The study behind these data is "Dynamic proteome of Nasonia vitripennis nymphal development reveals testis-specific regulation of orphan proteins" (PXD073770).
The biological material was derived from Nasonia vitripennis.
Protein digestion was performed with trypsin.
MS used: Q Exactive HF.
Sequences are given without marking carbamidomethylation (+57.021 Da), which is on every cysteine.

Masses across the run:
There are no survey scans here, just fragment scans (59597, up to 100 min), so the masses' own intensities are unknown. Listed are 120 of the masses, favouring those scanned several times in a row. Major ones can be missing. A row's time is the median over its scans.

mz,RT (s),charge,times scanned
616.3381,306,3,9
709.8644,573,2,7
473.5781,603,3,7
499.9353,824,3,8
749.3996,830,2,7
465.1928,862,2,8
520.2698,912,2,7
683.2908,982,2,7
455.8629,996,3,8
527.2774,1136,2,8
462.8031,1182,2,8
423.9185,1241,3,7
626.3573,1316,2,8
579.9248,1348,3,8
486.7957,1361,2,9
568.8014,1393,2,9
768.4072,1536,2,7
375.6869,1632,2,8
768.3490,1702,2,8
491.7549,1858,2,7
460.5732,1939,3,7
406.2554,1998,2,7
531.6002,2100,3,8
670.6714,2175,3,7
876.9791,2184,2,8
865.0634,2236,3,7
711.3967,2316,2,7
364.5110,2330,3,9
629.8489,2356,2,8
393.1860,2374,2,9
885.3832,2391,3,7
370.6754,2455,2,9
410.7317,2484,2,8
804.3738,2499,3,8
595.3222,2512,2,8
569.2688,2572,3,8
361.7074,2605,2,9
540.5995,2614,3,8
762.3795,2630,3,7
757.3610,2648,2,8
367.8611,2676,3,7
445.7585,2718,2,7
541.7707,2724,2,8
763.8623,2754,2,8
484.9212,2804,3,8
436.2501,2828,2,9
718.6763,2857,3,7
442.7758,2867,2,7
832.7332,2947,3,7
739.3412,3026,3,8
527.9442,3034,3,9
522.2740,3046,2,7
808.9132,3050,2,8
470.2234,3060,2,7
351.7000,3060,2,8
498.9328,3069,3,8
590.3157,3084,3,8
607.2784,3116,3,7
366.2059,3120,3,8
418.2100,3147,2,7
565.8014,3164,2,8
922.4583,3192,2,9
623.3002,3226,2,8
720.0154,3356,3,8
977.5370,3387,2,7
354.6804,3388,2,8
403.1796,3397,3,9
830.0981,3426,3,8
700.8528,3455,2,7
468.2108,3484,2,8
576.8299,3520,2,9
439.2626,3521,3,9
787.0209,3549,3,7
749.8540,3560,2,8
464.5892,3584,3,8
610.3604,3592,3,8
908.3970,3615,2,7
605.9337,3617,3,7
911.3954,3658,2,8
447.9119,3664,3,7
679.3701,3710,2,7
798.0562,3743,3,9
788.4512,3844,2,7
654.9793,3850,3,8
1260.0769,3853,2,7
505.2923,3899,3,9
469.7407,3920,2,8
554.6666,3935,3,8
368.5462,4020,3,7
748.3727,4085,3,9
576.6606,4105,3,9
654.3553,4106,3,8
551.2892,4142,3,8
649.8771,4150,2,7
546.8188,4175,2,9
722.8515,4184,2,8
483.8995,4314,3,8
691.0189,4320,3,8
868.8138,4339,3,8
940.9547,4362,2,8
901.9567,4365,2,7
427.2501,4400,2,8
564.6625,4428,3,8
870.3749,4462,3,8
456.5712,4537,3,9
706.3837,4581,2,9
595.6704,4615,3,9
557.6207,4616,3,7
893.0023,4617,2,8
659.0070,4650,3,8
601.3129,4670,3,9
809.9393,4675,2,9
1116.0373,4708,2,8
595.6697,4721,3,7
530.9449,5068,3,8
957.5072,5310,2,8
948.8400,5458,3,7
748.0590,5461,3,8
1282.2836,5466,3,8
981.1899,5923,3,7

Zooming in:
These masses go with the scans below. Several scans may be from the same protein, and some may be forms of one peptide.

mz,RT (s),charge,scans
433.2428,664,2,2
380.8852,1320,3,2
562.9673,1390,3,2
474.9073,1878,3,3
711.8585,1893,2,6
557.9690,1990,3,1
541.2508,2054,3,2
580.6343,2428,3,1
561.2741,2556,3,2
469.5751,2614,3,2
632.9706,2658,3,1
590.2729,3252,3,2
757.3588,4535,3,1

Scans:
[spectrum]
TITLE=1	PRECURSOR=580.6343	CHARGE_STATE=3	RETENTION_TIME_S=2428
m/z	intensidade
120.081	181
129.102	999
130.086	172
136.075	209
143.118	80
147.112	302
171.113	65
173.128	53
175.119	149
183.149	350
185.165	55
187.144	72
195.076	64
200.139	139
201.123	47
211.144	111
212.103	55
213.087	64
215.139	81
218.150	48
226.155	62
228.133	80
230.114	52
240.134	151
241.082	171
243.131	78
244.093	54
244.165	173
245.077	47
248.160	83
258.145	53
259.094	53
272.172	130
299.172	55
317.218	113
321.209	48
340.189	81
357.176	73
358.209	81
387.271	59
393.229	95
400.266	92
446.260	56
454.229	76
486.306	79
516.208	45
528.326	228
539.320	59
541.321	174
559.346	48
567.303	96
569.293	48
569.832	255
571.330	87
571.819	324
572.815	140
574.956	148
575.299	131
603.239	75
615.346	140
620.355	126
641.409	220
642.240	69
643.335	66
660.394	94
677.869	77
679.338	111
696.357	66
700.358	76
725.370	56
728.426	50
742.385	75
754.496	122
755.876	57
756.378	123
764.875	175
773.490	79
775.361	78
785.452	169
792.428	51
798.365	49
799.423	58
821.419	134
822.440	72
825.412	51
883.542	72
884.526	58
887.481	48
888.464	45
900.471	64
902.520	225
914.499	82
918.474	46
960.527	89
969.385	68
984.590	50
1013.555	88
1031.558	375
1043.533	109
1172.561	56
Call: none found
Some peaks fit a peptide that may have been co-isolated: PLENLEEEGLEKNPK, charge 3, m/z 580.30; its peaks: y1+ 147.112, b2+ 211.144, y2+ 244.165, b3+ 340.189, y3+ 358.209, b4+ 454.229, y4+ 486.306, y5+ 615.346, b6+ 696.357, y6+ 728.426, y7+ 785.452, y8+ 914.499, y9+ 1043.533

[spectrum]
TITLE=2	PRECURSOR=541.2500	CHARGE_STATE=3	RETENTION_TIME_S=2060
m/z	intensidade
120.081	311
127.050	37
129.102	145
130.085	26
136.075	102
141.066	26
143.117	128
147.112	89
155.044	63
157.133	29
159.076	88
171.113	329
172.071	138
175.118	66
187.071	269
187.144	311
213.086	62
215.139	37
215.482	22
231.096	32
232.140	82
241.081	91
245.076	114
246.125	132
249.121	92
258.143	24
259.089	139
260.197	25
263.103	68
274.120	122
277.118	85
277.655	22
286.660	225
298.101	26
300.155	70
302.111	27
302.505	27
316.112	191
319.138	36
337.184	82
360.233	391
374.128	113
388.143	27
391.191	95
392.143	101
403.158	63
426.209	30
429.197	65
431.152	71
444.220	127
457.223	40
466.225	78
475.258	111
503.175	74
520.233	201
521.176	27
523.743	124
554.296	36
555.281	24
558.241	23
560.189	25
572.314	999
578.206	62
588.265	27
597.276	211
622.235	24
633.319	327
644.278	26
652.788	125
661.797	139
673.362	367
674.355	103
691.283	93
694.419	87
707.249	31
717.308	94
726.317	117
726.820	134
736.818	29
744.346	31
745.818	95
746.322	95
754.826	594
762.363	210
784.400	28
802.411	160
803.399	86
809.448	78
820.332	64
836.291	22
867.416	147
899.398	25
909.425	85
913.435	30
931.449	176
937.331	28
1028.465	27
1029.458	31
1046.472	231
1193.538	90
Call: LGEEFDEETPDGRK (0.99)
From: Fatty acid-binding protein, muscle (100120312, A0A7M7G8K8)
Peak labels:
120.081 imm. F
129.102 y1-H2O+
130.085 y1-NH3+
143.117 a2+
147.112 y1+
159.076 internal-GE-CO
171.113 b2+
187.071 internal-GE
213.086 internal-PD
231.096 internal-ET
245.076 internal-DE
249.121 internal-EF-CO
263.103 internal-FD
277.118 internal-EF
277.655 y5-H2O++
286.660 y5++
298.101 internal-GEE-H2O
300.155 b3+
316.112 internal-GEE
337.184 y6++
360.233 y3+
392.143 internal-EFD
426.209 internal-PDGR
429.197 b4+
457.223 y8-H2O++
466.225 y8++
475.258 y4+
523.743 y9++
554.296 y5-H2O+
555.281 y5-NH3+
572.314 y5+
588.265 y10-H2O++
597.276 y10++
652.788 y11-H2O++
661.797 y11++
673.362 y6+
691.283 b6+
717.308 y12-H2O++
726.317 y12++
726.820 y12++ 13C
745.818 y13-H2O++
746.322 y13-NH3++
754.826 y13++
784.400 y7-H2O+
802.411 y7+
820.332 b7+
913.435 y8-H2O+
931.449 y8+
1028.465 y9-H2O+
1029.458 y9-NH3+
1046.472 y9+
1193.538 y10+

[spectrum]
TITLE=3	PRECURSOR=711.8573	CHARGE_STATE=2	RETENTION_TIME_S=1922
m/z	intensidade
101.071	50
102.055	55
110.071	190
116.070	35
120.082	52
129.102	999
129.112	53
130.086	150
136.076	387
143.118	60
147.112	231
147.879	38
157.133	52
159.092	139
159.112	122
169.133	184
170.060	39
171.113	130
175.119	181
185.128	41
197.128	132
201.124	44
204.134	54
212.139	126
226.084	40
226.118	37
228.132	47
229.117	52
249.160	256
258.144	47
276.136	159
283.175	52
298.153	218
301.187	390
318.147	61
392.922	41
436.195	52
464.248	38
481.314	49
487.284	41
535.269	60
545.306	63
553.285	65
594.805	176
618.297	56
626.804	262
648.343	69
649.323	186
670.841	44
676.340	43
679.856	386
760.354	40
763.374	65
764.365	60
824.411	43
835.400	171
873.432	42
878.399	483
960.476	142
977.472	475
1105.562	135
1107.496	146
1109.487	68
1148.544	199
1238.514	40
Call: AVM[Oxidation]KVDDIVCTR (0.99)
From: Fatty acid-binding protein, muscle (100120312, A0A7M7G8K8)
Peak labels:
129.112 imm. R
143.118 a2+
171.113 b2+
175.119 y1+
318.147 b3+
436.195 y3+
481.314 b5-CH4SO+
535.269 y4+
545.306 b5+
553.285 y9++
594.805 y10-CH4SO++
618.297 y10-NH3++
626.804 y10++
648.343 y5+
676.340 y11++
679.856 precursor-CH4SO++
763.374 y6+
878.399 y7+
977.472 y8+
1105.562 y9+

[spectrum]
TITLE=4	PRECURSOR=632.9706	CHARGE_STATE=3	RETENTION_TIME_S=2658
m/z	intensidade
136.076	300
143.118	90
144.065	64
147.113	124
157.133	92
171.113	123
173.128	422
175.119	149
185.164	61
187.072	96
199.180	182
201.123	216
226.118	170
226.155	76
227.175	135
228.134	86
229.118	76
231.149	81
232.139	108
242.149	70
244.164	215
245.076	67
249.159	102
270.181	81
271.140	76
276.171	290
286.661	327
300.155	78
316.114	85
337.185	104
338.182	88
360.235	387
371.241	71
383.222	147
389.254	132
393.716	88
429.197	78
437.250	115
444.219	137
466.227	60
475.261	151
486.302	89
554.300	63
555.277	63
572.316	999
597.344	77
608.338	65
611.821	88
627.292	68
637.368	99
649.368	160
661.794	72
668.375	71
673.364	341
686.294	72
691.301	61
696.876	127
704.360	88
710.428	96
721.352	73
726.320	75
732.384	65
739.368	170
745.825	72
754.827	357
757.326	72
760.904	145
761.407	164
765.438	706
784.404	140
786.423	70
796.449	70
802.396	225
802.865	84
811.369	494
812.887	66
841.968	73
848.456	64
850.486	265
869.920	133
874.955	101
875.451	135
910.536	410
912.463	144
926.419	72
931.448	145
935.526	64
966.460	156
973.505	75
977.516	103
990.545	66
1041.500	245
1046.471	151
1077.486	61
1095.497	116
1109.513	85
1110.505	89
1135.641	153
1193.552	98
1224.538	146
Compared with scan 2, the neutral mass is about 275.16 Da heavier. Shared peaks include that scan's y7+, y8+, y8++, y9+, y10+, y11++, y12++ and y13++. Moved by the same mass: that scan's b4+ to 704.360 (b6+ here), b6+ to 966.460 (b8+ here), b7+ to 1095.497 (b9+ here).
Call: FKLGEEFDEETPDGRK (0.99)
From: Fatty acid-binding protein, muscle (100120312, A0A7M7G8K8)
Peak labels:
147.113 y1+
276.171 b2+
286.661 y5++
300.155 internal-LGE
316.114 internal-GEE
337.185 y6++
360.235 y3+
371.241 b3-H2O+
389.254 b3+
429.197 internal-LGEE
466.227 y8++
475.261 y4+
554.300 y5-H2O+
572.316 y5+
627.292 precursor-NH3+++
661.794 y11++
673.364 y6+
704.360 b6+
726.320 y12++
745.825 y13-H2O++
754.827 y13++
802.396 y7+
811.369 y14++
931.448 y8+
966.460 b8+
1046.471 y9+
1077.486 b9-H2O+
1095.497 b9+
1193.552 y10+
1224.538 b10+

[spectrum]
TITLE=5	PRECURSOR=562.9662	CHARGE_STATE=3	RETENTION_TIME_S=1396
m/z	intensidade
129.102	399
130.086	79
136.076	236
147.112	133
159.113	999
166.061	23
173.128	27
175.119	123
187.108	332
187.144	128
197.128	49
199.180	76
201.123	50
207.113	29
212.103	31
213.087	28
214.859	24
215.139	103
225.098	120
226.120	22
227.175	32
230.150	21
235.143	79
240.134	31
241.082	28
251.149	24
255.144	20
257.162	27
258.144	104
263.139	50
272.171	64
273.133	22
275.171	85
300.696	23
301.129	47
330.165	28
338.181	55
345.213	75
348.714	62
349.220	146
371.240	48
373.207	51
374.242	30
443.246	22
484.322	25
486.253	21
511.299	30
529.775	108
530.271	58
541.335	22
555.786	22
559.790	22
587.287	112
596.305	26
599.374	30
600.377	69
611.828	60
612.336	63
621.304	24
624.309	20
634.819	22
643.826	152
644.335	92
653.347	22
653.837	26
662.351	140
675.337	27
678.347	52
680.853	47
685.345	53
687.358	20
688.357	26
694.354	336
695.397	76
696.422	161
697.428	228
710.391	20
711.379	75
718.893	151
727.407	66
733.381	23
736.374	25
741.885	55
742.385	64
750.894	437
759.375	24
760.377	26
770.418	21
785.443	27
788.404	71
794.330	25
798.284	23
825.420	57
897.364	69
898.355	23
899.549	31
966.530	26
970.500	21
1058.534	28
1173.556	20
Call: SVITLDGNKM[Oxidation]THVQK (0.99)
From: Fatty acid-binding protein, muscle (100120312, A0A7M7G8K8)
Peak labels:
129.102 y1-H2O+
130.086 y1-NH3+
147.112 y1+
159.113 a2+
187.108 b2+
187.144 internal-IT-CO
197.128 internal-IT-H2O
215.139 internal-IT
257.162 y2-H2O+
258.144 y2-NH3+
275.171 y2+
330.165 internal-TLD
338.181 internal-THV
374.242 y3+
443.246 internal-ITLD
511.299 y4+
529.775 y9++
587.287 y10++
611.828 y11-CH4SO++
612.336 y5+
634.819 y11-H2O++
643.826 y11++
662.351 y12-CH4SO++
685.345 y12-H2O++
694.354 y12++
718.893 y13-CH4SO++
741.885 y13-H2O++
742.385 y13-NH3++
750.894 y13++
759.375 y6+
1058.534 y9+
1173.556 y10+

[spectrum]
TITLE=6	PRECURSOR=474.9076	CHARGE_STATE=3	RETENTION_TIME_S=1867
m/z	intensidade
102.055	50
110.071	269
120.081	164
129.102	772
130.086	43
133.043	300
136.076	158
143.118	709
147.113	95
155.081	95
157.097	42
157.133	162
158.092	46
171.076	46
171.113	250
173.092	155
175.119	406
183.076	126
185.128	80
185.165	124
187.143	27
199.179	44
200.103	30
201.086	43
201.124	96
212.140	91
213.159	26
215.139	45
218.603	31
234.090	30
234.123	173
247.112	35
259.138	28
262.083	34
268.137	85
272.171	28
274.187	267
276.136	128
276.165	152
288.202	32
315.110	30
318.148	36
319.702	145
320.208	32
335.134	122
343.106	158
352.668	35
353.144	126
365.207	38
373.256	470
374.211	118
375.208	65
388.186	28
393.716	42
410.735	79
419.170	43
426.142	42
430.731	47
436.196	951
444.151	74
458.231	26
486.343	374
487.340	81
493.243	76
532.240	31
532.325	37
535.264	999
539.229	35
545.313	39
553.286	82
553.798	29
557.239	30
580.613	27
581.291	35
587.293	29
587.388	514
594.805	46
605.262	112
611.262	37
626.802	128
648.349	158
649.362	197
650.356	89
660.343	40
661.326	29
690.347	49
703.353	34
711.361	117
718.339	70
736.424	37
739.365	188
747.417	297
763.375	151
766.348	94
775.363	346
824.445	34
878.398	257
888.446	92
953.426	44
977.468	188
The same neutral mass as scan 3, at another charge. Recurring here: scan 3's y3+, y4+, y5+, y6+, y7+, y8+, y9++ and y10++.
Call: AVM[Oxidation]KVDDIVCTR (0.99)
From: Fatty acid-binding protein, muscle (100120312, A0A7M7G8K8)
Peak labels:
133.043 imm. C(cam)
143.118 a2+
158.092 y1-NH3+
171.113 b2+
175.119 y1+
218.603 y3++
259.138 y2-NH3+
268.137 y4++
276.165 y2+
318.148 b3+
375.208 internal-VM[Oxidation]K
388.186 b7++
419.170 y3-NH3+
436.196 y3+
535.264 y4+
545.313 b5+
553.286 y9++
594.805 y10-CH4SO++
626.802 y10++
648.349 y5+
660.343 b6+
763.375 y6+
775.363 b7+
824.445 b8-CH4SO+
878.398 y7+
888.446 b8+
977.468 y8+
Probably co-isolated: EACTLVVR, charge 2, m/z 474.25; its peaks: b2+ 201.086, y2+ 274.187, y3+ 373.256, y4+ 486.343, y5+ 587.388, y6+ 747.417

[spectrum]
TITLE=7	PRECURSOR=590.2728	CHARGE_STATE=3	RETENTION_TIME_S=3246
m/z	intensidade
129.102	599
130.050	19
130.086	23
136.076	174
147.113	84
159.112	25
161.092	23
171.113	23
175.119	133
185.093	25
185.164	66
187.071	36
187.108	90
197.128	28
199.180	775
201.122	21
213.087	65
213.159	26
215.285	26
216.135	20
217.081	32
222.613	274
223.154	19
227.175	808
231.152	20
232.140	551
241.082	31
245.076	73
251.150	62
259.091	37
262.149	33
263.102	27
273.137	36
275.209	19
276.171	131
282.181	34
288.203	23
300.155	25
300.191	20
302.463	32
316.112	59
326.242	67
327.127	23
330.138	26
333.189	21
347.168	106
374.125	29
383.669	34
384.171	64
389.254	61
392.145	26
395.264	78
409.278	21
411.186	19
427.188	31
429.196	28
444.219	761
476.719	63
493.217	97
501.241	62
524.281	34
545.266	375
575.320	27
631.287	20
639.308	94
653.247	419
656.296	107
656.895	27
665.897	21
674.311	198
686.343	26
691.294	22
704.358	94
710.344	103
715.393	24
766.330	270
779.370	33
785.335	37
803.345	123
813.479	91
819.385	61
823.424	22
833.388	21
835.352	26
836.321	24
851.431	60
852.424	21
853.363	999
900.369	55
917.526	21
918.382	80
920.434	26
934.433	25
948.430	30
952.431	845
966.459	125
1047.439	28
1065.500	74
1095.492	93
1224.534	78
Against scan 4, this peptide measures about 128.09 Da lighter. The peaks in common include that scan's b2+, b3+, b6+, b8+, b9+ and b10+. Shifted by that mass, divided by the ion's charge: scan 4's y3+ to 232.140 (y2+ here), y4+ to 347.168 (y3+ here), y5+ to 444.219 (y4+ here), y5++ to 222.613 (y4++ here), y6+ to 545.266 (y5+ here).
Call: FKLGEEFDEETPDGR (0.99)
From: Fatty acid-binding protein, muscle (100120312, A0A7M7G8K8)
Peak labels:
175.119 y1+
222.613 y4++
232.140 y2+
273.137 y5++
276.171 b2+
300.155 internal-LGE
316.112 internal-GEE
330.138 y3-NH3+
347.168 y3+
389.254 b3+
392.145 internal-EFD
427.188 y4-NH3+
429.196 internal-LGEE
444.219 y4+
545.266 y5+
575.320 b5+
656.296 y6-H2O+
674.311 y6+
686.343 b6-H2O+
704.358 b6+
785.335 y7-H2O+
803.345 y7+
851.431 b7+
900.369 y8-H2O+
918.382 y8+
948.430 b8-H2O+
966.459 b8+
1047.439 y9-H2O+
1095.492 b9+
1224.534 b10+
Probably co-isolated: LLVSLCCASR, charge 2, m/z 589.80; its peaks: b2+ 227.175, y2+ 262.149, b3+ 326.242, y3+ 333.189, y4+ 493.217, y5+ 653.247, y6+ 766.330, y7+ 853.363, y8+ 952.431

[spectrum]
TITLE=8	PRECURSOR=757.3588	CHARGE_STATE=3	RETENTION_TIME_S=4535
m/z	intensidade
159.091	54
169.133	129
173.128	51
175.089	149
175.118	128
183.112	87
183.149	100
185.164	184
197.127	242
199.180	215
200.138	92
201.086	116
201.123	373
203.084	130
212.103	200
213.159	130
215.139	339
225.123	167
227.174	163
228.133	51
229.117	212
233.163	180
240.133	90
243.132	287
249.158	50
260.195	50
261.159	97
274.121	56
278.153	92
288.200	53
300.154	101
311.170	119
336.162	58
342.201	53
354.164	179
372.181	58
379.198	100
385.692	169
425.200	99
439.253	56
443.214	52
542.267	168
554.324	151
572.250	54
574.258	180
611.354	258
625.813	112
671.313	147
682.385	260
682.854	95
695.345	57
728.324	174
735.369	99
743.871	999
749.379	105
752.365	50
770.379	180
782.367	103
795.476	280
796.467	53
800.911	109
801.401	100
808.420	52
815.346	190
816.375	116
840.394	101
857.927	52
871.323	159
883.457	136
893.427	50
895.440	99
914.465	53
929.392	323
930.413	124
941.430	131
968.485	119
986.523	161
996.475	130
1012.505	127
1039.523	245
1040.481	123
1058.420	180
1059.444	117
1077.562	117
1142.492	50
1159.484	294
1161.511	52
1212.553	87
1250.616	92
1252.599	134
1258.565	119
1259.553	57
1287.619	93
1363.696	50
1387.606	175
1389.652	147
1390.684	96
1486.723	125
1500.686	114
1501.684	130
Call: MAASVNPVIEVTENSGEYTMK (0.99)
From: Fatty acid-binding protein, muscle (100120312, A0A7M7G8K8)
Peak labels:
175.089 a2+
203.084 b2+
274.121 b3+
278.153 y2+
311.170 internal-VNP
336.162 y5++
342.201 internal-VIE
379.198 y3+
439.253 internal-PVIE
542.267 y4+
574.258 b6+
671.313 b7+
728.324 y6+
752.365 b8-H2O+
770.379 b8+
815.346 y7+
840.394 y15-NH3++
883.457 b9+
929.392 y8+
1012.505 b10+
1058.420 y9+
1159.484 y10+
1258.565 y11+
1387.606 y12+
1500.686 y13+
1501.684 y13+ 13C

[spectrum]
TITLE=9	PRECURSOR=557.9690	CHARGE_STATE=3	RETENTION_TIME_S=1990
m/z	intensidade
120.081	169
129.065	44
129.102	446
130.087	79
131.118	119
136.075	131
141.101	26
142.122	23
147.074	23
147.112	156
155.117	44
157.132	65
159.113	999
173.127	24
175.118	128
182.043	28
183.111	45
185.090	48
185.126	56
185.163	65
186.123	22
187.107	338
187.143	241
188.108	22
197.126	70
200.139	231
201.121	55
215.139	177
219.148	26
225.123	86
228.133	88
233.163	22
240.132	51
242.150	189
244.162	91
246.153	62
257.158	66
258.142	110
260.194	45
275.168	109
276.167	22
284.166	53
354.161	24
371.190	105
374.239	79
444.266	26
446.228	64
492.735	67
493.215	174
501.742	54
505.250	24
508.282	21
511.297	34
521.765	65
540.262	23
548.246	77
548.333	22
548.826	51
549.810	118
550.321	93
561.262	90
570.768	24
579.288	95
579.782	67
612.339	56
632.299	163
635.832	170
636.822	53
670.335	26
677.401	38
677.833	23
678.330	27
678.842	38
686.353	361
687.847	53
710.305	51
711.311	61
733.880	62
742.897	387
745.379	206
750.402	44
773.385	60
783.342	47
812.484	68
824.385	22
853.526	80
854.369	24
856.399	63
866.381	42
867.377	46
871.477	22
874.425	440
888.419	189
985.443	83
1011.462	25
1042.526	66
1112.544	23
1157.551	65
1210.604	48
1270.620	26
Call: SVITLDGNKMTHVQK via the M+1 peak (0.99)
From: Fatty acid-binding protein, muscle (100120312, A0A7M7G8K8)
Peak labels:
129.102 y1-H2O+
130.087 y1-NH3+
147.112 y1+
159.113 a2+
187.107 b2+
188.108 b2+ 13C
257.158 y2-H2O+
258.142 y2-NH3+
275.168 y2+
374.239 y3+
511.297 y4+
521.765 b10-NH3++
570.768 y10-NH3++
579.288 y10++
612.339 y5+
635.832 y11++
677.833 y12-NH3++
678.330 y12-NH3++ 13C
686.353 y12++
733.880 y13-H2O++
742.897 y13++
871.477 y7+
1042.526 y9+
1157.551 y10+

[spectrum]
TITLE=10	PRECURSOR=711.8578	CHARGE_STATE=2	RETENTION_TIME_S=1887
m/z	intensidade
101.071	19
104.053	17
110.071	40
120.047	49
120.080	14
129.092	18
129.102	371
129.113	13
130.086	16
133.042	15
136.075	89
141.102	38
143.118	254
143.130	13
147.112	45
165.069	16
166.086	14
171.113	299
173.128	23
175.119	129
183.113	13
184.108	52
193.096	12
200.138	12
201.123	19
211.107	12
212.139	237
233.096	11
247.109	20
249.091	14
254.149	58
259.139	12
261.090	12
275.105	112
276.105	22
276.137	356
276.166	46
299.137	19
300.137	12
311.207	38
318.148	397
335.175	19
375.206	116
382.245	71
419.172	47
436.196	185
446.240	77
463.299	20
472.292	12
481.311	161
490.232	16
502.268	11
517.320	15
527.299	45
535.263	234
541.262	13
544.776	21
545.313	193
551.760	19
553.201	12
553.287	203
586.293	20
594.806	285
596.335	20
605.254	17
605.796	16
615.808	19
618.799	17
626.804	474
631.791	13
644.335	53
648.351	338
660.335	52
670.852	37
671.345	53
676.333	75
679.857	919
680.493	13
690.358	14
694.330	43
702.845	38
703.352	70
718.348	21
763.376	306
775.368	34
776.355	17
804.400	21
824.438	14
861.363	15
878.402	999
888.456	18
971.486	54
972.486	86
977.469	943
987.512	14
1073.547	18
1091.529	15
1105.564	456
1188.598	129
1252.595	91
The same neutral mass as scan 6, in a different charge state and at about the same time. Recurring here: scan 6's y3+, y4+, y5+, y6+, y7+, y8+, y9++ and y10++.
Call: AVM[Oxidation]KVDDIVCTR (0.99)
From: Fatty acid-binding protein, muscle (100120312, A0A7M7G8K8)
Peak labels:
104.053 imm. M
129.113 imm. R
133.042 imm. C(cam)
143.118 a2+
171.113 b2+
175.119 y1+
247.109 internal-VM[Oxidation]
254.149 b3-CH4SO+
259.139 y2-NH3+
276.137 internal-M[Oxidation]K
276.166 y2+
300.137 b3-H2O+
318.148 b3+
375.206 internal-VM[Oxidation]K
382.245 b4-CH4SO+
419.172 y3-NH3+
436.196 y3+
446.240 b4+
481.311 b5-CH4SO+
490.232 internal-M[Oxidation]KVD
527.299 b5-H2O+
535.263 y4+
544.776 y9-NH3++
545.313 b5+
553.287 y9++
594.806 y10-CH4SO++
596.335 b6-CH4SO+
626.804 y10++
644.335 y11-CH4SO++
648.351 y5+
660.335 b6+
676.333 y11++
679.857 precursor-CH4SO++
702.845 precursor-H2O++
703.352 precursor-NH3++
763.376 y6+
775.368 b7+
861.363 y7-NH3+
878.402 y7+
888.456 b8+
977.469 y8+
987.512 b9+
1105.564 y9+
1188.598 y10-CH4SO+
1252.595 y10+

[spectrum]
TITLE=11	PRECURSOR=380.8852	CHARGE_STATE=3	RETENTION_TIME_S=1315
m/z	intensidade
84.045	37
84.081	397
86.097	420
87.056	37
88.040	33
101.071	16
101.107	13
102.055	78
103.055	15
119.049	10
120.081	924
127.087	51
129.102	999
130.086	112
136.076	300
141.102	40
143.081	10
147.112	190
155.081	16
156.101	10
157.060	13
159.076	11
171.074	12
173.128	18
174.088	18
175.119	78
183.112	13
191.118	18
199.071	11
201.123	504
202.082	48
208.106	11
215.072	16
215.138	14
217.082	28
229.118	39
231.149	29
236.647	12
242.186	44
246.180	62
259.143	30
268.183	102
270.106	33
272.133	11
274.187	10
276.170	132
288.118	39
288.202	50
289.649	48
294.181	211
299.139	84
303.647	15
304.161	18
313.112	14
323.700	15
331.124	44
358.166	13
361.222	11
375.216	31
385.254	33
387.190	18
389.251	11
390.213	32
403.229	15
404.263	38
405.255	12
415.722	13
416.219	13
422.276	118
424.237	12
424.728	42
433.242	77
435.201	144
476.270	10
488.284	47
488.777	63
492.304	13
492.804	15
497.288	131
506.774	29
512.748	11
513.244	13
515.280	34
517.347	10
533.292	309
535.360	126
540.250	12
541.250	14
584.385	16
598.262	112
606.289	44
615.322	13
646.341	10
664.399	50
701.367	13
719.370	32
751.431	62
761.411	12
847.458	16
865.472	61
Call: FKNSEIKFK (0.99)
From: Fatty acid-binding protein, muscle (100120312, A0A7M7G8K8)
Peak labels:
84.045 imm. E-H2O
84.081 imm. K-NH3
86.097 imm. L/I
87.056 imm. N
101.107 imm. K
102.055 imm. E
120.081 imm. F
129.102 y1-H2O+
130.086 y1-NH3+
147.112 y1+
174.088 internal-NS-CO
199.071 internal-SE-H2O
202.082 internal-NS
217.082 internal-SE
242.186 internal-IK
259.143 b2-NH3+
268.183 y4++
276.170 b2+
294.181 y2+
303.647 b5++
313.112 internal-NSE-H2O
323.700 y5-H2O++
331.124 internal-NSE
389.251 internal-IKF
390.213 b3+
404.263 y3-H2O+
415.722 b7-NH3++
422.276 y3+
424.237 b7++
424.728 y7-NH3++
433.242 y7++
488.284 y8-H2O++
488.777 y8-NH3++
497.288 y8++
517.347 y4-H2O+
535.360 y4+
606.289 b5+
664.399 y5+
719.370 b6+
751.431 y6+
847.458 b7+
865.472 y7+

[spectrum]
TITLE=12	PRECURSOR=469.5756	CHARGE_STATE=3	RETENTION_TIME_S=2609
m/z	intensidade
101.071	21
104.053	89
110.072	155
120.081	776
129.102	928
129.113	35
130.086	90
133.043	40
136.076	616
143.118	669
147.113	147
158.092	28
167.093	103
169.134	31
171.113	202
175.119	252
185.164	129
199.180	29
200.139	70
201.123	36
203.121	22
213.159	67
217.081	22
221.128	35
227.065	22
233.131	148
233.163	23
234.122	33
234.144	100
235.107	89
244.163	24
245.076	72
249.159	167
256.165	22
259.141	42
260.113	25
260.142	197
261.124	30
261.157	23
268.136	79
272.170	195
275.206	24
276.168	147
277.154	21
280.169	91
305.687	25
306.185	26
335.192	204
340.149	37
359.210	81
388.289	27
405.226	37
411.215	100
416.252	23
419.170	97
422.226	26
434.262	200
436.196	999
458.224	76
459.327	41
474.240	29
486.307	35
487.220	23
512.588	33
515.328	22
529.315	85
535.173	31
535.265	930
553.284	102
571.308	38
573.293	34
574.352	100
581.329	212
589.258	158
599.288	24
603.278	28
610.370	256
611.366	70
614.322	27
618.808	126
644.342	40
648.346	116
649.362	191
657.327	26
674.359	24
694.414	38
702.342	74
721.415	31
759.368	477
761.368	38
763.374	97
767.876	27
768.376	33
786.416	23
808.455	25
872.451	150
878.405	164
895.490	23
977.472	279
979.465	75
Compared with scan 3, this peptide measures about 16.00 Da lighter. Recurring here: scan 3's y1+, y3+, y4+, y5+, y6+, y7+, y8+ and y9++. Moved by the same mass, divided by the ion's charge: scan 3's b5+ to 529.315, y10++ to 618.808.
Call: AVMKVDDIVCTR (0.99)
From: Fatty acid-binding protein, muscle (100120312, A0A7M7G8K8)
Peak labels:
104.053 imm. M
129.113 imm. R
133.043 imm. C(cam)
143.118 a2+
158.092 y1-NH3+
171.113 b2+
175.119 y1+
185.164 internal-IV-CO
213.159 internal-IV
259.141 y2-NH3+
260.142 internal-MK
268.136 y4++
276.168 y2+
359.210 internal-VMK
419.170 y3-NH3+
436.196 y3+
458.224 internal-KVDD
474.240 internal-MKVD
529.315 b5+
535.265 y4+
553.284 y9++
618.808 y10++
644.342 b6+
648.346 y5+
759.368 b7+
763.374 y6+
872.451 b8+
878.405 y7+
977.472 y8+
Probably co-isolated: M[Oxidation]LYSSSFDALKK, charge 3, m/z 469.24; its peaks: y1+ 147.113, b2+ 261.124, y2+ 275.206, y3+ 388.289, y4+ 459.327, y5+ 574.352, y7+ 808.455, y8+ 895.490

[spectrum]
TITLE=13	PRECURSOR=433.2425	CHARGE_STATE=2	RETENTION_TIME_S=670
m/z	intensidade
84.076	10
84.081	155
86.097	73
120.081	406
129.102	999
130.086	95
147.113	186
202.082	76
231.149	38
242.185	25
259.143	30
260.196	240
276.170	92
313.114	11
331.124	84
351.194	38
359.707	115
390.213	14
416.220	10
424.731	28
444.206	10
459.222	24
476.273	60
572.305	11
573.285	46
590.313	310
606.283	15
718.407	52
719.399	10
Compared with scan 11, this peptide measures about 275.16 Da lighter. Recurring here: that scan's b2+, b3+, b5+ and y1+. Moved by the same mass, divided by the ion's charge: that scan's y4+ to 260.196 (y2+ here), y6+ to 476.273 (y4+ here), y7+ to 590.313 (y5+ here), y8++ to 359.707 (y6++ here).
Call: FKNSEIK (0.99)
From: Fatty acid-binding protein, muscle (100120312, A0A7M7G8K8)
Peak labels:
84.081 imm. K-NH3
86.097 imm. L/I
120.081 imm. F
129.102 y1-H2O+
130.086 y1-NH3+
147.113 y1+
202.082 internal-NS
242.185 y2-H2O+
259.143 b2-NH3+
260.196 y2+
276.170 b2+
313.114 internal-NSE-H2O
331.124 internal-NSE
351.194 y6-NH3++
359.707 y6++
390.213 b3+
424.731 precursor-NH3++
444.206 internal-NSEI
459.222 internal-KNSE
476.273 y4+
572.305 y5-H2O+
573.285 y5-NH3+
590.313 y5+
606.283 b5+
718.407 y6+

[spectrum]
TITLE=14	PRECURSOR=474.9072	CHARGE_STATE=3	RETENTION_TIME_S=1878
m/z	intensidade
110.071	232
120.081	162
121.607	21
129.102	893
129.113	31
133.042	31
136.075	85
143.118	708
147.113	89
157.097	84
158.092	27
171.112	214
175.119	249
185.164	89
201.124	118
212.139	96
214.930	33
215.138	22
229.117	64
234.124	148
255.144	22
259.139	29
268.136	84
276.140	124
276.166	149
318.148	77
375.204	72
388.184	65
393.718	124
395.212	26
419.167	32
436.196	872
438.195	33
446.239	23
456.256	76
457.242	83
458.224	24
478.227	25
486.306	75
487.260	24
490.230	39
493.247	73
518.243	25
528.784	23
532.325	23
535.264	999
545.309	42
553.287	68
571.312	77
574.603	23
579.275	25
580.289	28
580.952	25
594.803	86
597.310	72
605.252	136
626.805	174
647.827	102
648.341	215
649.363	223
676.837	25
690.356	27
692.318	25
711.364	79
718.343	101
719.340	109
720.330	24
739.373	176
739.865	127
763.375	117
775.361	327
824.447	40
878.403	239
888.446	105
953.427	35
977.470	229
Same neutral mass as scan 3, at another charge. The peaks in common include that scan's y3+, y4+, y5+, y6+, y7+, y8+, y9++ and y10++.
Call: AVM[Oxidation]KVDDIVCTR (0.99)
From: Fatty acid-binding protein, muscle (100120312, A0A7M7G8K8)
Peak labels:
129.113 imm. R
133.042 imm. C(cam)
143.118 a2+
158.092 y1-NH3+
171.112 b2+
175.119 y1+
201.124 internal-DI-CO
229.117 internal-DI
259.139 y2-NH3+
268.136 y4++
276.140 internal-M[Oxidation]K
276.166 y2+
318.148 b3+
375.204 internal-VM[Oxidation]K
388.184 b7++
419.167 y3-NH3+
436.196 y3+
446.239 b4+
458.224 internal-KVDD
490.230 internal-M[Oxidation]KVD
518.243 y4-NH3+
535.264 y4+
545.309 b5+
553.287 y9++
594.803 y10-CH4SO++
626.805 y10++
648.341 y5+
711.364 b7-CH4SO+
763.375 y6+
775.361 b7+
824.447 b8-CH4SO+
878.403 y7+
888.446 b8+
977.470 y8+

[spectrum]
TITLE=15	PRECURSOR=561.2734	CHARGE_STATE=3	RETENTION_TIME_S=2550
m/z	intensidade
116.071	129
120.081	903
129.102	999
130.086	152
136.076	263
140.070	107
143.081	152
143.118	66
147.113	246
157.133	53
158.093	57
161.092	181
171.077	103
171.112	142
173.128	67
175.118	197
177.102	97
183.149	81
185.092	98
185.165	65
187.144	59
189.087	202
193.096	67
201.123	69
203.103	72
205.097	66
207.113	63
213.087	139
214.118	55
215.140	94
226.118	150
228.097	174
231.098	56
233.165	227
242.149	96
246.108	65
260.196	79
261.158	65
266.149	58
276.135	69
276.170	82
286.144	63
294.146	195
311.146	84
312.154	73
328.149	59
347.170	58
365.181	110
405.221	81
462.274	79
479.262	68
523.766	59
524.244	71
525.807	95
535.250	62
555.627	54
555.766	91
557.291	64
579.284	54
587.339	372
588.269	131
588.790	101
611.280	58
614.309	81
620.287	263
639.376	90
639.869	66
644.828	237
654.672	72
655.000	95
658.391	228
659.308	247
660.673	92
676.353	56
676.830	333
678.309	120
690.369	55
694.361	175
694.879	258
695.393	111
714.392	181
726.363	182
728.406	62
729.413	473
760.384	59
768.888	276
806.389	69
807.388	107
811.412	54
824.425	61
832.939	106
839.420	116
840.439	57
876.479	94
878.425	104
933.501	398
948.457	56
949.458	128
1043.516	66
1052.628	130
Call: ETVIEREFGPTEM[Oxidation]K (0.99)
From: Fatty acid-binding protein, muscle (100120312, A0A7M7G8K8)
Peak labels:
120.081 imm. F
129.102 y1-H2O+
130.086 y1-NH3+
147.113 y1+
203.103 a2+
213.087 b2-H2O+
231.098 b2+
294.146 y2+
311.146 y5++
312.154 b3-H2O+
328.149 internal-PTE
523.766 y9-CH4SO++
555.766 y9++
557.291 y5-CH4SO+
611.280 y10-H2O++
620.287 y10++
644.828 y11-CH4SO++
676.830 y11++
678.309 y6+
694.361 y12-CH4SO++
726.363 y12++
839.420 b7-H2O+
1043.516 b9-H2O+
Probably co-isolated: STGFAAPTEIK, charge 2, m/z 561.30; its peaks: b2+ 189.087, b3+ 246.108, y2+ 260.196, b6+ 535.250, y5+ 587.339, y7+ 729.413, y8+ 876.479, y9+ 933.501

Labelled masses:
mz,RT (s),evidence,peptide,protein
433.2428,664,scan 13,FKNSEIK,"Fatty acid-binding protein, muscle (A0A7M7G8K8)"
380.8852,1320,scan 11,FKNSEIKFK,"Fatty acid-binding protein, muscle (A0A7M7G8K8)"
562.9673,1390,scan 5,SVITLDGNKM[Oxidation]THVQK,"Fatty acid-binding protein, muscle (A0A7M7G8K8)"
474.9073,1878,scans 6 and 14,AVM[Oxidation]KVDDIVCTR,"Fatty acid-binding protein, muscle (A0A7M7G8K8)"
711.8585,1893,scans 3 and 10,AVM[Oxidation]KVDDIVCTR,"Fatty acid-binding protein, muscle (A0A7M7G8K8)"
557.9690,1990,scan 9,SVITLDGNKMTHVQK via the M+1 peak,"Fatty acid-binding protein, muscle (A0A7M7G8K8)"
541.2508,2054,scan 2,LGEEFDEETPDGRK,"Fatty acid-binding protein, muscle (A0A7M7G8K8)"
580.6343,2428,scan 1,unknown,-
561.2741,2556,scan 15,ETVIEREFGPTEM[Oxidation]K,"Fatty acid-binding protein, muscle (A0A7M7G8K8)"
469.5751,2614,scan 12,AVMKVDDIVCTR,"Fatty acid-binding protein, muscle (A0A7M7G8K8)"
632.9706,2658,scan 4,FKLGEEFDEETPDGRK,"Fatty acid-binding protein, muscle (A0A7M7G8K8)"
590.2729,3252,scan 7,FKLGEEFDEETPDGR,"Fatty acid-binding protein, muscle (A0A7M7G8K8)"
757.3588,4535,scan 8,MAASVNPVIEVTENSGEYTMK,"Fatty acid-binding protein, muscle (A0A7M7G8K8)"

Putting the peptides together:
- Scans 2, 3, 4, 5, 6, 7, 8, 9, 10, 11, 12, 13, 14 and 15: 9 peptides of Fatty acid-binding protein, muscle (100120312, A0A7M7G8K8). These scans cover residues 33-53, 58-80, 83-97 and 101-126 of its 132 residues.